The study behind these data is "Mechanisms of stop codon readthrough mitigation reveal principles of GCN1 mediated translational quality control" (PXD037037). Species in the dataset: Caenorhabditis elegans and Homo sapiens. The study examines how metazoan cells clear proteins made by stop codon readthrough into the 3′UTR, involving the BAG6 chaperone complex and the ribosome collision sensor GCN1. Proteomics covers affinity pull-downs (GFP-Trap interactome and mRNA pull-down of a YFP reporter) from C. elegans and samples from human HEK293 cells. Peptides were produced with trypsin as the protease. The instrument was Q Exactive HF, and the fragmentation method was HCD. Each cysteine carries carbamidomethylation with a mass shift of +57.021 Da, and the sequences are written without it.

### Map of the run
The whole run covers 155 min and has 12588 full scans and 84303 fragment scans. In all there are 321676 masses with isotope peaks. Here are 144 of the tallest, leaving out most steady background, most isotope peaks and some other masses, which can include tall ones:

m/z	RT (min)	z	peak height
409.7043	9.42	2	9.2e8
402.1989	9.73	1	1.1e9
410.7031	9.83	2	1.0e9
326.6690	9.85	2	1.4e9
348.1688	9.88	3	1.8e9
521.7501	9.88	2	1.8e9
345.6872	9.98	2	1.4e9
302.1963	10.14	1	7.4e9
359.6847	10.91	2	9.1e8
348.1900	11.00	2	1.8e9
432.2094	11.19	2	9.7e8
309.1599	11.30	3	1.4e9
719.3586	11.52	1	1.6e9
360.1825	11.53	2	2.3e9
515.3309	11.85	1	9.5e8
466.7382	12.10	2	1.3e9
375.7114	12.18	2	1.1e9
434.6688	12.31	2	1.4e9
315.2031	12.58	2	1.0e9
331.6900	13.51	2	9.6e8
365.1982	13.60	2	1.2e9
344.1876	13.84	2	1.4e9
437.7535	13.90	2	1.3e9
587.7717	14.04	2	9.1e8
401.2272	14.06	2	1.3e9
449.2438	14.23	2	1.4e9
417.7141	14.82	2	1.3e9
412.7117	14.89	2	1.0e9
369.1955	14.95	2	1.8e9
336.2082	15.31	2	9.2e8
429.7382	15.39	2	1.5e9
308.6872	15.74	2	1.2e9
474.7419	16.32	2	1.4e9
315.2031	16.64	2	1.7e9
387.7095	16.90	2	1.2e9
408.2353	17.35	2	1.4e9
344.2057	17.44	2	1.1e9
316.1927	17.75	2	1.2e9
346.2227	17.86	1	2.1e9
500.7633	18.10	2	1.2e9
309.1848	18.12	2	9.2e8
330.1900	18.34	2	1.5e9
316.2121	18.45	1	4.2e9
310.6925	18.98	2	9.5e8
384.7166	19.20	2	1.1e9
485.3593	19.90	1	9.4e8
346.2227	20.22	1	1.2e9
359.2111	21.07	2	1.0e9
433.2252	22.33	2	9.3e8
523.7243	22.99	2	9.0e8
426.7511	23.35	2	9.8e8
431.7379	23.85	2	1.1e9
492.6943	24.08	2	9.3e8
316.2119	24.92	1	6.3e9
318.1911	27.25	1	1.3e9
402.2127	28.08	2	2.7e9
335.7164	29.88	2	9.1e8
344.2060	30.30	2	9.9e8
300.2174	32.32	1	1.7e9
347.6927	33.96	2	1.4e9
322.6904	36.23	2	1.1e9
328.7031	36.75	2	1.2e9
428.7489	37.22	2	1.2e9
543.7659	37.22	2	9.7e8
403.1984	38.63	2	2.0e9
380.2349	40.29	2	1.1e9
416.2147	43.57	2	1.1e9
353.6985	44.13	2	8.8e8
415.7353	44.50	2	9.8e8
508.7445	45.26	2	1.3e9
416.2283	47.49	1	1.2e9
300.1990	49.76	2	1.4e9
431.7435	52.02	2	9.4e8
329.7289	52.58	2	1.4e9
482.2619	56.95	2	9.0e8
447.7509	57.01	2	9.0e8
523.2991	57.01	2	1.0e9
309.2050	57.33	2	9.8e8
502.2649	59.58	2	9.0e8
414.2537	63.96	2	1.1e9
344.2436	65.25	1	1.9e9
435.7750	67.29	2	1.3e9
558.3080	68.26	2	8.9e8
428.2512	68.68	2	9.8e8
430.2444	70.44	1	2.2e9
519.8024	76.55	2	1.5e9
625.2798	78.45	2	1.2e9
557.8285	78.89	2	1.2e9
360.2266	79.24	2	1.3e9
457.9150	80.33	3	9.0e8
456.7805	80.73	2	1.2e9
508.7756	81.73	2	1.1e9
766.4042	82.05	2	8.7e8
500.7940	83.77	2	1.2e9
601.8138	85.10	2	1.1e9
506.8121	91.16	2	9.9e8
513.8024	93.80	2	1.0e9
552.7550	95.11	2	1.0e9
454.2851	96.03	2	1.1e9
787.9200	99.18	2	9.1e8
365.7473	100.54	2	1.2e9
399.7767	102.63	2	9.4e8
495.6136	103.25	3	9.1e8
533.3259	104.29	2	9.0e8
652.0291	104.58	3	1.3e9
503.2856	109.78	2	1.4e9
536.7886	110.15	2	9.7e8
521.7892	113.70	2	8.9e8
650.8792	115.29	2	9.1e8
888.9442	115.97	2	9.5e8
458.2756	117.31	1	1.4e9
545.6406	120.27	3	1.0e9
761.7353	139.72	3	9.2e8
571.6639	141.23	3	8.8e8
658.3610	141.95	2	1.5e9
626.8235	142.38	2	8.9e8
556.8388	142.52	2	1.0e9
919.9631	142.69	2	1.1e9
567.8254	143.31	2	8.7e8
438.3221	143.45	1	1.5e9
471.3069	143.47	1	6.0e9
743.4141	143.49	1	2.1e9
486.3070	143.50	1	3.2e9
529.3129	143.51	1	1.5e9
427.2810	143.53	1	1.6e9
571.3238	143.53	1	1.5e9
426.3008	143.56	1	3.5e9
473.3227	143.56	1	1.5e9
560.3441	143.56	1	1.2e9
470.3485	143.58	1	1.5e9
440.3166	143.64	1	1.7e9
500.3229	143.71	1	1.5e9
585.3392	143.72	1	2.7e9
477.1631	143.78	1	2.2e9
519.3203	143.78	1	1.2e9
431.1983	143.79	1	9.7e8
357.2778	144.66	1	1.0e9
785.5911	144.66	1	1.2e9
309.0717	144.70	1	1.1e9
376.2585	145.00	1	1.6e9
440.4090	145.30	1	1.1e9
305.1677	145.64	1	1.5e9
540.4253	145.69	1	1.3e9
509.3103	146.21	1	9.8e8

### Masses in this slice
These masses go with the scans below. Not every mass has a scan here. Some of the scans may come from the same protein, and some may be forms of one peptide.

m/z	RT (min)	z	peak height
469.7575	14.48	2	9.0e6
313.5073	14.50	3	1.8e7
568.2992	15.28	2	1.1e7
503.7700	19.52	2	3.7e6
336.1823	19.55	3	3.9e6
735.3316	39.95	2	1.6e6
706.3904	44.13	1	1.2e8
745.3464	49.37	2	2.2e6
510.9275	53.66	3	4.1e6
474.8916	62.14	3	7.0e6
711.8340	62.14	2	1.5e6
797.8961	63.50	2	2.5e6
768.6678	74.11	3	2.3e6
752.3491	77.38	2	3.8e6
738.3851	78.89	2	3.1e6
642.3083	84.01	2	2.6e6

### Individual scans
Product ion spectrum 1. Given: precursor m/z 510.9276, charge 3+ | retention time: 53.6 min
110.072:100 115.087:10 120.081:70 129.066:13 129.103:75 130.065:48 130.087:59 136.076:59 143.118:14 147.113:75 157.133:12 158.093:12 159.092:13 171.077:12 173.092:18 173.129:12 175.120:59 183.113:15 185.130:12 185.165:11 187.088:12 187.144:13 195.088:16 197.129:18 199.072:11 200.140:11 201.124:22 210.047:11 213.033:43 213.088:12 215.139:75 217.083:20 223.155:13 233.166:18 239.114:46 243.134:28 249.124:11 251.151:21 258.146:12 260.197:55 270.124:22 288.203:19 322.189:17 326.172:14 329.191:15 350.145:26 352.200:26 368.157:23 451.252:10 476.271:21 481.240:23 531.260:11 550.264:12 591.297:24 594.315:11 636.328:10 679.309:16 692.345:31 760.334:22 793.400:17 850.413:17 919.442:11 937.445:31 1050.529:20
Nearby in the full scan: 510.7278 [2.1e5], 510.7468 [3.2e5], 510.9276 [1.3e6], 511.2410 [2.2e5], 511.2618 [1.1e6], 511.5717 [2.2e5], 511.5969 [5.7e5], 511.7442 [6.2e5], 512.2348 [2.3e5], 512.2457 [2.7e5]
Putative peptide: LETHLSGTTDSELK [0.99]
Fragment ions: 110.072 -> Imm-H; 129.103 -> y1-H2O; 130.087 -> y1-NH3; 147.113 -> y1; 215.139 -> a2; 243.134 -> b2; 258.146 -> int(LSG); 260.197 -> y2; 326.172 -> b3-H2O; 350.145 -> int(ETH-H2O); 352.200 -> int(THL); 368.157 -> int(ETH); 476.271 -> y4; 481.240 -> b4; 591.297 -> y5; 692.345 -> y6; 793.400 -> y7; 850.413 -> y8; 919.442 -> y9-H2O; 937.445 -> y9; 1050.529 -> y10

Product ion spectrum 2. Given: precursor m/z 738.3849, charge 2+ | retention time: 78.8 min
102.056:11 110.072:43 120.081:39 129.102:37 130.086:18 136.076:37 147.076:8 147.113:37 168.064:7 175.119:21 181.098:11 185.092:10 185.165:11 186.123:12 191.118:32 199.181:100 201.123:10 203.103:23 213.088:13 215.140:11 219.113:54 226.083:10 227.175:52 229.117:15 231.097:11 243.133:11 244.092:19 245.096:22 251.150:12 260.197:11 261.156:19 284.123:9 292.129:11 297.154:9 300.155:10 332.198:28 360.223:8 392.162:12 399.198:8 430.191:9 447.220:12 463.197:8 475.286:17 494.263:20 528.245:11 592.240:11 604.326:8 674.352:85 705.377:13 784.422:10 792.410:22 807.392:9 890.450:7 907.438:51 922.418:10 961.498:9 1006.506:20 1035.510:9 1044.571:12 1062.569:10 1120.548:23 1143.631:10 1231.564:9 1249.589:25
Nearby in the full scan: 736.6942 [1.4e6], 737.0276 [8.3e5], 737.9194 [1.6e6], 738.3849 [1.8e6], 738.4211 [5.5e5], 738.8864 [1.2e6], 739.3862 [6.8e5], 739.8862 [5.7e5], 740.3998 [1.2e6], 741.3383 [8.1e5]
Putative peptide: LLENVDSTEGSALK [0.99]
Fragment ions: 102.056 -> Imm-E; 129.102 -> y1-H2O; 130.086 -> y1-NH3; 147.113 -> y1; 199.181 -> a2; 227.175 -> b2; 260.197 -> y2; 475.286 -> y5; 604.326 -> y6; 705.377 -> y7; 792.410 -> y8; 907.438 -> y9; 1006.506 -> y10; 1120.548 -> y11; 1249.589 -> y12

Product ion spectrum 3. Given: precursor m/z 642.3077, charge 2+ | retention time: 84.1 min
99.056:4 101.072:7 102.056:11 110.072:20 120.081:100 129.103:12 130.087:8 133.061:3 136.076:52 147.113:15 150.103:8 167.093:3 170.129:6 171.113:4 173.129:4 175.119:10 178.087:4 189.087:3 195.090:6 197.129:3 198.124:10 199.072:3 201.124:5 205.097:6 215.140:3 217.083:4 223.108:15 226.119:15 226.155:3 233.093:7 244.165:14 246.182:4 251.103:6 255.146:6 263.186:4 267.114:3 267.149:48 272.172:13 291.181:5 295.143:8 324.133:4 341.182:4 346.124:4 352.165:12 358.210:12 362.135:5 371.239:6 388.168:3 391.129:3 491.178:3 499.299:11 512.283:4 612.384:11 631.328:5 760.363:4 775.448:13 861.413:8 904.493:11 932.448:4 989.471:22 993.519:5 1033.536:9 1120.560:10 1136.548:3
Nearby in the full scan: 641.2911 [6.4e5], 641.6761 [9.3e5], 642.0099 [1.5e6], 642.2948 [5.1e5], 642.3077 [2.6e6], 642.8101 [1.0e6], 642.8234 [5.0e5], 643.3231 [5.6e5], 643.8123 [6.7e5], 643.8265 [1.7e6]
Putative peptide: FFGATECINPK [0.99]
Fragment ions: 102.056 -> Imm-E; 120.081 -> Imm-F; 129.103 -> y1-H2O; 130.087 -> y1-NH3; 147.113 -> y1; 205.097 -> int(FG); 226.155 -> y2-H2O; 244.165 -> y2; 267.149 -> a2; 295.143 -> b2; 341.182 -> y3-NH3; 352.165 -> b3; 358.210 -> y3; 388.168 -> int(CIN); 391.129 -> int(TEC); 631.328 -> y5; 760.363 -> y6; 861.413 -> y7; 932.448 -> y8; 989.471 -> y9; 1136.548 -> y10

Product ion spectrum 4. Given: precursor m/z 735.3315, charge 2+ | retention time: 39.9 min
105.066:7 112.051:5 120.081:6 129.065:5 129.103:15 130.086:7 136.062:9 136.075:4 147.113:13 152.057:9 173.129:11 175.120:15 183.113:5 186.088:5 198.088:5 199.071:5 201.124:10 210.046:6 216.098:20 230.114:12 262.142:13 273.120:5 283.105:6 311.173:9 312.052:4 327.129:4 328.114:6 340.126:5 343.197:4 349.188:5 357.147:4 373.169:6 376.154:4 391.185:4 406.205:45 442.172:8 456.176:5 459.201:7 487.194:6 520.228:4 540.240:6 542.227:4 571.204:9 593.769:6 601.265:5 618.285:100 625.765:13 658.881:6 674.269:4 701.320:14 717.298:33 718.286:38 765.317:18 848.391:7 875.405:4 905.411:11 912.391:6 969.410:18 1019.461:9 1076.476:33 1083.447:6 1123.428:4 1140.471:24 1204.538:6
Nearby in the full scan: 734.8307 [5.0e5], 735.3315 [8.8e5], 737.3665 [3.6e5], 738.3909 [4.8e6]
Putative peptide: ISQGNGFM(ox)PDGSSR isolated at M+1 [0.99]
Fragment ions: 120.081 -> Imm-F; 173.129 -> a2; 175.120 -> y1; 183.113 -> b2-H2O; 186.088 -> int(QG); 198.088 -> int(SQ-H2O); 201.124 -> b2; 216.098 -> int(SQ); 273.120 -> int(SQG); 311.173 -> b3-H2O; 349.188 -> y3; 406.205 -> y4; 540.240 -> b6-NH3; 542.227 -> y10 2+; 601.265 -> y6-NH3; 618.285 -> y6; 625.765 -> y12-H2O 2+; 701.320 -> y7-CH4SO; 765.317 -> y7; 848.391 -> y8-CH4SO; 905.411 -> y9-CH4SO; 912.391 -> y8; 969.410 -> y9; 1019.461 -> y10-CH4SO; 1076.476 -> y11-CH4SO; 1083.447 -> y10; 1140.471 -> y11; 1204.538 -> y12-CH4SO

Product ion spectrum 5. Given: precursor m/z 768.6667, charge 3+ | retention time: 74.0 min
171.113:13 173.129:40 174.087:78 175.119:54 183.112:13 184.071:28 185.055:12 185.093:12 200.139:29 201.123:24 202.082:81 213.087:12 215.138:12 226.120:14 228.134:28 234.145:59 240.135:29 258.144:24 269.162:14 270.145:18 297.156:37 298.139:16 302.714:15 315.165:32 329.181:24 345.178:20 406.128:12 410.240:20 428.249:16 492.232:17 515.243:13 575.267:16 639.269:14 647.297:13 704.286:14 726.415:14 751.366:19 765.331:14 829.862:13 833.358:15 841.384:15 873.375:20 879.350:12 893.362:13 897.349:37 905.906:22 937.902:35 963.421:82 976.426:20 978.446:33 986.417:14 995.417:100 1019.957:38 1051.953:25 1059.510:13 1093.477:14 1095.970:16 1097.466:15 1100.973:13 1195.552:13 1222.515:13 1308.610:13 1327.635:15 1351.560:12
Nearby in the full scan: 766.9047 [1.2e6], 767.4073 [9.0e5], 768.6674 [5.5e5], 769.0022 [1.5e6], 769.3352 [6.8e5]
Putative peptide: NSIDESERFETVEEM(ox)EESK [0.99]
Fragment ions: 173.129 -> int(SI-CO); 174.087 -> a2; 183.112 -> int(SI-H2O); 184.071 -> b2-H2O; 185.055 -> b2-NH3; 201.123 -> int(SI); 202.082 -> b2; 234.145 -> y2; 297.156 -> b3-H2O; 298.139 -> b3-NH3; 315.165 -> b3; 345.178 -> y3-H2O; 406.128 -> int(EEM(ox)); 492.232 -> y4; 575.267 -> y5-CH4SO; 639.269 -> y5; 765.331 -> y12 2+; 829.862 -> y13 2+; 833.358 -> b14 2+; 841.384 -> y14-CH4SO 2+; 873.375 -> y14 2+; 879.350 -> y7-H2O; 897.349 -> y7; 905.906 -> y15-CH4SO 2+; 937.902 -> y15 2+; 963.421 -> y16-CH4SO 2+; 986.417 -> y16-H2O 2+; 995.417 -> y16 2+; 1019.957 -> y17-CH4SO 2+; 1051.953 -> y17 2+; 1097.466 -> y9

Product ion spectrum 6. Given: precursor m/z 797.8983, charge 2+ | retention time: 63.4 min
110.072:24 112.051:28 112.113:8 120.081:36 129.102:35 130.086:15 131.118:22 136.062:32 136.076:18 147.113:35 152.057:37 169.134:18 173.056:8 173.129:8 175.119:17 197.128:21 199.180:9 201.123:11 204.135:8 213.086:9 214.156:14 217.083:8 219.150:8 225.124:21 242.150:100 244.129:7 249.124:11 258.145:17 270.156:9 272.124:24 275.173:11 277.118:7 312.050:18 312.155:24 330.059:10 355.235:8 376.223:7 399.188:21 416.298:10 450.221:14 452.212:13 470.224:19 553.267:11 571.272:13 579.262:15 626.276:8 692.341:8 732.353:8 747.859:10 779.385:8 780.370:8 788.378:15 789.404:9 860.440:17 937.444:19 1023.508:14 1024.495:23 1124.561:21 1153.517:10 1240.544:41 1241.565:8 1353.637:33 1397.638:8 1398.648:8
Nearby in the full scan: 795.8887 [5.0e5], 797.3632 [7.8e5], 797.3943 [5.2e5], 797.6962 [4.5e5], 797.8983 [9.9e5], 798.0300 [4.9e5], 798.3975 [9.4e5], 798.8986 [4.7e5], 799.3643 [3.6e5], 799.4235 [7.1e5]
Putative peptide: IQISESGSTIESSEK [0.99]
Fragment ions: 129.102 -> y1-H2O; 130.086 -> y1-NH3; 147.113 -> y1; 214.156 -> a2; 225.124 -> b2-NH3; 242.150 -> b2; 258.145 -> y2-H2O; 355.235 -> b3; 450.221 -> y4; 579.262 -> y5; 692.341 -> y6; 732.353 -> y14-H2O 2+; 937.444 -> y9; 1024.495 -> y10; 1153.517 -> y11; 1240.544 -> y12; 1353.637 -> y13

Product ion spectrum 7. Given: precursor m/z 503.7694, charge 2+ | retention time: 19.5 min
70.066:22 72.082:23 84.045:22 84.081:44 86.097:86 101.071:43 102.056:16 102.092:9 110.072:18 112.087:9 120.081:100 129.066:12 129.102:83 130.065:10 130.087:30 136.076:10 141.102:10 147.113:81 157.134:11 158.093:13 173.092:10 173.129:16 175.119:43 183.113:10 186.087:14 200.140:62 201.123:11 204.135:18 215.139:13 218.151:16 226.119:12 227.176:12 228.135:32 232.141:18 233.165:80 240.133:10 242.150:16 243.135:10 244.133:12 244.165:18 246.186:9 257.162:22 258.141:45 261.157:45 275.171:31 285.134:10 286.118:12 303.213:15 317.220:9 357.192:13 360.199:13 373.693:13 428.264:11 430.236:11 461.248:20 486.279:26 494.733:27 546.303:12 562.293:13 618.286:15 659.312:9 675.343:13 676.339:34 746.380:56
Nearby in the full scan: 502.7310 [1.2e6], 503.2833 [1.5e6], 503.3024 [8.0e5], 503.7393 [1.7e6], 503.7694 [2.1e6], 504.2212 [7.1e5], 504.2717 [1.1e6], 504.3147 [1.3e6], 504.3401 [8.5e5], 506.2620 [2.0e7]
Putative peptide: FLAEQDRK [0.90]
Fragment ions: 84.045 -> Imm-E-H2O; 84.081 -> Imm-K-NH3; 86.097 -> Imm-L/I; 101.071 -> Imm-Q; 102.056 -> Imm-E; 112.087 -> Imm-R-NH3; 120.081 -> Imm-F; 129.102 -> y1-H2O; 130.087 -> y1-NH3; 147.113 -> y1; 233.165 -> a2; 261.157 -> b2; 303.213 -> y2; 373.693 -> y6 2+; 430.236 -> y7 2+; 546.303 -> y4; 675.343 -> y5; 746.380 -> y6

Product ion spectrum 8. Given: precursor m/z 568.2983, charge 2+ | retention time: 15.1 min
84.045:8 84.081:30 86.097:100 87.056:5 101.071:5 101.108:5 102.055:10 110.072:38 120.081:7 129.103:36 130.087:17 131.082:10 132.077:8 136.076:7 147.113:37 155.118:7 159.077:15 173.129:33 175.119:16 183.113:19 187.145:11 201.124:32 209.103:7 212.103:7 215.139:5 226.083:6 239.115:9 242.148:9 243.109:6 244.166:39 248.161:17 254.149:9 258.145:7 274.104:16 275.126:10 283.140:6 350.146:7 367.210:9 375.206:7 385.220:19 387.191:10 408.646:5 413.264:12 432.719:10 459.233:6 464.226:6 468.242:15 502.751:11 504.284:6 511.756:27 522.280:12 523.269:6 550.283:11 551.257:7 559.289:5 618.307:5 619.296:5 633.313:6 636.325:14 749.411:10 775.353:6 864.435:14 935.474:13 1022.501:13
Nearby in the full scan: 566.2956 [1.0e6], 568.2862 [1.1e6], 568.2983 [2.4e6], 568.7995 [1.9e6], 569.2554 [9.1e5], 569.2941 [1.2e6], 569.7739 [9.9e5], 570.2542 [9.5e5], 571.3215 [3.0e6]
Putative peptide: LSADINHHTK [0.99]
Fragment ions: 84.081 -> Imm-K-NH3; 86.097 -> Imm-L/I; 87.056 -> Imm-N; 101.108 -> Imm-K; 110.072 -> Imm-H; 129.103 -> y1-H2O; 130.087 -> y1-NH3; 131.082 -> int(SA-CO); 147.113 -> y1; 159.077 -> int(SA); 173.129 -> a2; 183.113 -> b2-H2O; 201.124 -> b2; 239.115 -> int(HT); 244.166 -> a3; 248.161 -> y2; 254.149 -> b3-H2O; 274.104 -> int(SAD); 275.126 -> int(HH); 367.210 -> y3-H2O; 375.206 -> y6 2+; 385.220 -> y3; 387.191 -> b4; 432.719 -> y7 2+; 459.233 -> y8-H2O 2+; 468.242 -> y8 2+; 502.751 -> y9-H2O 2+; 511.756 -> y9 2+; 522.280 -> y4; 559.289 -> parent-H2O 2+; 618.307 -> y5-H2O; 619.296 -> y5-NH3; 636.325 -> y5; 749.411 -> y6; 864.435 -> y7; 935.474 -> y8; 1022.501 -> y9

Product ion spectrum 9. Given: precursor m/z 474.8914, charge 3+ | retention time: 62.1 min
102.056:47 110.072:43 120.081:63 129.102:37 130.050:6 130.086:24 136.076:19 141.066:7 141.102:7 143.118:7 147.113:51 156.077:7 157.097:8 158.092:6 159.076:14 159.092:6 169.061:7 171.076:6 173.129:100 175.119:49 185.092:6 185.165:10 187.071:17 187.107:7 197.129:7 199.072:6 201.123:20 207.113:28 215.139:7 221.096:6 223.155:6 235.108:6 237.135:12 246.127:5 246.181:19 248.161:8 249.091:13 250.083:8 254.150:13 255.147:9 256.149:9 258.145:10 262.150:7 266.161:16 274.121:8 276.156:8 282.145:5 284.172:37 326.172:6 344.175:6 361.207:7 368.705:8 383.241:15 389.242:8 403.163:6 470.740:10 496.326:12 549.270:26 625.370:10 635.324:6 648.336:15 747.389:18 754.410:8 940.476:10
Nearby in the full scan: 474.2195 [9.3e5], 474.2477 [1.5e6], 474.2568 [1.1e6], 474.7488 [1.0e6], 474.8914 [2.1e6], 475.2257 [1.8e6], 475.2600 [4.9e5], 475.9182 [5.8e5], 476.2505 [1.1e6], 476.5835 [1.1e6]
Putative peptide: M(ox)TSFGEEELVHK [0.99]
Fragment ions: 102.056 -> Imm-E; 110.072 -> Imm-H; 120.081 -> Imm-F; 129.102 -> y1-H2O; 130.086 -> y1-NH3; 147.113 -> y1; 185.092 -> b2-CH4SO; 221.096 -> a2; 249.091 -> b2; 266.161 -> y2-H2O; 284.172 -> y2; 368.705 -> y6-H2O 2+; 383.241 -> y3; 470.740 -> y8 2+; 496.326 -> y4; 625.370 -> y5; 754.410 -> y6; 940.476 -> y8

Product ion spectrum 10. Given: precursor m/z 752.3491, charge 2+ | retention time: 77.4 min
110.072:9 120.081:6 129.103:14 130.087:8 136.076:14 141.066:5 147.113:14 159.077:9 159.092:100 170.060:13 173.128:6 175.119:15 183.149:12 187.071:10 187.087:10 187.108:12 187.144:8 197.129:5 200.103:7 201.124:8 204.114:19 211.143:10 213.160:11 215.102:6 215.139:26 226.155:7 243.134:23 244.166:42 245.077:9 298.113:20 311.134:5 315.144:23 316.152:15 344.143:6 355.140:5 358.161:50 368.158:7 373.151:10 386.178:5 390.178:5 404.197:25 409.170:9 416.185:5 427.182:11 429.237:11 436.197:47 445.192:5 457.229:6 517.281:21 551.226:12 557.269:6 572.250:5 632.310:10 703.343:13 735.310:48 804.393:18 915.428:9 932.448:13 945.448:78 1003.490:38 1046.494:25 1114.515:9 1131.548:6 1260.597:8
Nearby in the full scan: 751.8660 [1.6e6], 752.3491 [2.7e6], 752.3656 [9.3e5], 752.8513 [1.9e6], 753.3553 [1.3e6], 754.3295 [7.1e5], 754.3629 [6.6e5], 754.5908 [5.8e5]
Putative peptide: GEWQAQTADLCPK [0.99]
Fragment ions: 129.103 -> y1-H2O; 130.087 -> y1-NH3; 147.113 -> y1; 159.077 -> a2; 159.092 -> Imm-W; 187.071 -> b2; 226.155 -> y2-H2O; 244.166 -> y2; 355.140 -> b3-H2O; 373.151 -> b3; 404.197 -> y3; 517.281 -> y4; 557.269 -> y10-H2O 2+; 572.250 -> b5; 632.310 -> y5; 703.343 -> y6; 804.393 -> y7; 915.428 -> y8-NH3; 932.448 -> y8; 1003.490 -> y9; 1114.515 -> y10-NH3; 1131.548 -> y10
Probably mixed in: IEDVTPIPSDCTR, charge 2, m/z 751.86; its peaks: 175.119 -> y1; 243.134 -> b2; 358.161 -> b3; 436.197 -> y3; 457.229 -> b4; 551.226 -> y4; 735.310 -> y6; 945.448 -> y8; 1046.494 -> y9; 1260.597 -> y11

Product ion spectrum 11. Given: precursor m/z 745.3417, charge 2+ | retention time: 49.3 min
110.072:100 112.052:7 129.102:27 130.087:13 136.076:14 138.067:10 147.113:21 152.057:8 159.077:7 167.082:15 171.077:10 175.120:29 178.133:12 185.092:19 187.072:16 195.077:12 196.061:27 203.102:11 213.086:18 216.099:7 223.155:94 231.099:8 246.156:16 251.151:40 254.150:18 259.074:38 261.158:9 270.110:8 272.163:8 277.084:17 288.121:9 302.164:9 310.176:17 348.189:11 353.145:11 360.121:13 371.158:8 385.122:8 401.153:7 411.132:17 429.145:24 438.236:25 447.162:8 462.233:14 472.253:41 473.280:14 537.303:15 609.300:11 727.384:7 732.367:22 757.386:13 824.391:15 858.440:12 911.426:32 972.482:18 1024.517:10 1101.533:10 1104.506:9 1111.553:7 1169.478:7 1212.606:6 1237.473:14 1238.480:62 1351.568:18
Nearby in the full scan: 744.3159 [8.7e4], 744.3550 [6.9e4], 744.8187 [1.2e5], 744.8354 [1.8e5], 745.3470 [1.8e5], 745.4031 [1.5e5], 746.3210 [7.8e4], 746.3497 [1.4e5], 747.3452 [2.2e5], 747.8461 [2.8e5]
Putative peptide: ADTTENTGYVGAYK [0.90]
Fragment ions: 129.102 -> y1-H2O; 130.087 -> y1-NH3; 136.076 -> Imm-Y; 147.113 -> y1; 159.077 -> a2; 187.072 -> b2; 270.110 -> b3-H2O; 288.121 -> b3; 310.176 -> y2; 371.158 -> b4-H2O; 438.236 -> y4; 537.303 -> y5; 757.386 -> y7; 858.440 -> y8; 972.482 -> y9; 1101.533 -> y10

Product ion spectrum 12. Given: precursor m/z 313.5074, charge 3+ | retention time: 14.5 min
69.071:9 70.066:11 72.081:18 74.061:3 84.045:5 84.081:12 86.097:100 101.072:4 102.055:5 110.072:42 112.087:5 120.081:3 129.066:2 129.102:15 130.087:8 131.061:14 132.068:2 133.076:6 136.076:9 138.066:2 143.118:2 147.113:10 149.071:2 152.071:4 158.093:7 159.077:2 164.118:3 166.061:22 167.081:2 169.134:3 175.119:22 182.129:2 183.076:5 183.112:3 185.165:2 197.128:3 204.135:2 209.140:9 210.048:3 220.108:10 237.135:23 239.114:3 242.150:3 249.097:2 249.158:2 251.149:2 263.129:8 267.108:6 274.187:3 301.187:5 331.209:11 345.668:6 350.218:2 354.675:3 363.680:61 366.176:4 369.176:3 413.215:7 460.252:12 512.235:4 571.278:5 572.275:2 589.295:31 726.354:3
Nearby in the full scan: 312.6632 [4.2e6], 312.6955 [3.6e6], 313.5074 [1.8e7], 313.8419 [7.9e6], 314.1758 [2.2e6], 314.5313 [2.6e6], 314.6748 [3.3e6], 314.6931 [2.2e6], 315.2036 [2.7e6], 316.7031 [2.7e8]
Putative peptide: IVHEEGVR [0.99]
Fragment ions: 72.081 -> Imm-V; 84.045 -> Imm-E-H2O; 86.097 -> Imm-L/I; 102.055 -> Imm-E; 110.072 -> Imm-H; 112.087 -> Imm-R-NH3; 158.093 -> y1-NH3; 175.119 -> y1; 185.165 -> a2; 209.140 -> int(VH-CO); 237.135 -> int(VH); 239.114 -> int(HE-CO); 249.097 -> int(HE-H2O); 267.108 -> int(HE); 274.187 -> y2; 331.209 -> y3; 350.218 -> b3; 354.675 -> y6-H2O 2+; 363.680 -> y6 2+; 366.176 -> int(VHE); 413.215 -> y7 2+; 460.252 -> y4; 571.278 -> y5-H2O; 589.295 -> y5; 726.354 -> y6

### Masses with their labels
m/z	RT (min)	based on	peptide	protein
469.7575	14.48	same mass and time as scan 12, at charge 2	IVHEEGVR	C47E12.2
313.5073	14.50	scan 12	IVHEEGVR	C47E12.2
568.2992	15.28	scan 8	LSADINHHTK	C47E12.2
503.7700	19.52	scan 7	FLAEQDRK	txt-6
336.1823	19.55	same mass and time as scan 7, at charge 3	FLAEQDRK	txt-6
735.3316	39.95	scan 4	ISQGNGFM(ox)PDGSSR isolated at M+1	adh-5
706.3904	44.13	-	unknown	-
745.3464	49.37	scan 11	ADTTENTGYVGAYK	tppp-1
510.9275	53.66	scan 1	LETHLSGTTDSELK	txt-6
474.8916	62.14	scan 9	M(ox)TSFGEEELVHK	C18B12.4
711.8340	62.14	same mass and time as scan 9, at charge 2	M(ox)TSFGEEELVHK	C18B12.4
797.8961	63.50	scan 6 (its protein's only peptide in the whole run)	IQISESGSTIESSEK	UNC93-like protein MFSD11 (Q19932) (rests on one peptide)
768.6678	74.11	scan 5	NSIDESERFETVEEM(ox)EESK	txt-6
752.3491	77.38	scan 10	GEWQAQTADLCPK	sym-1
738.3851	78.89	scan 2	LLENVDSTEGSALK	Ribosomal RNA-processing protein 12-like conserved domain-containing protein (Q965N8)
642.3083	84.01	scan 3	FFGATECINPK	adh-5

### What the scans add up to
- Scans 1, 5 and 7: 3 peptides of Transcellular chaperone signaling (X)cross tissue (txt-6, B1GRJ8). These scans cover residues 106-119, 182-200 and 206-213 of its 224 residues.
- Scans 3 and 4: 2 peptides of Alcohol dehydrogenase class-3 (adh-5, Q17335). These scans cover residues 119-132 and 237-247 of its 384 residues.
- Scans 8 and 12: 2 peptides of ADP/ATP translocase (C47E12.2, Q18683). These scans cover residues 154-163 and 269-276 of its 306 residues.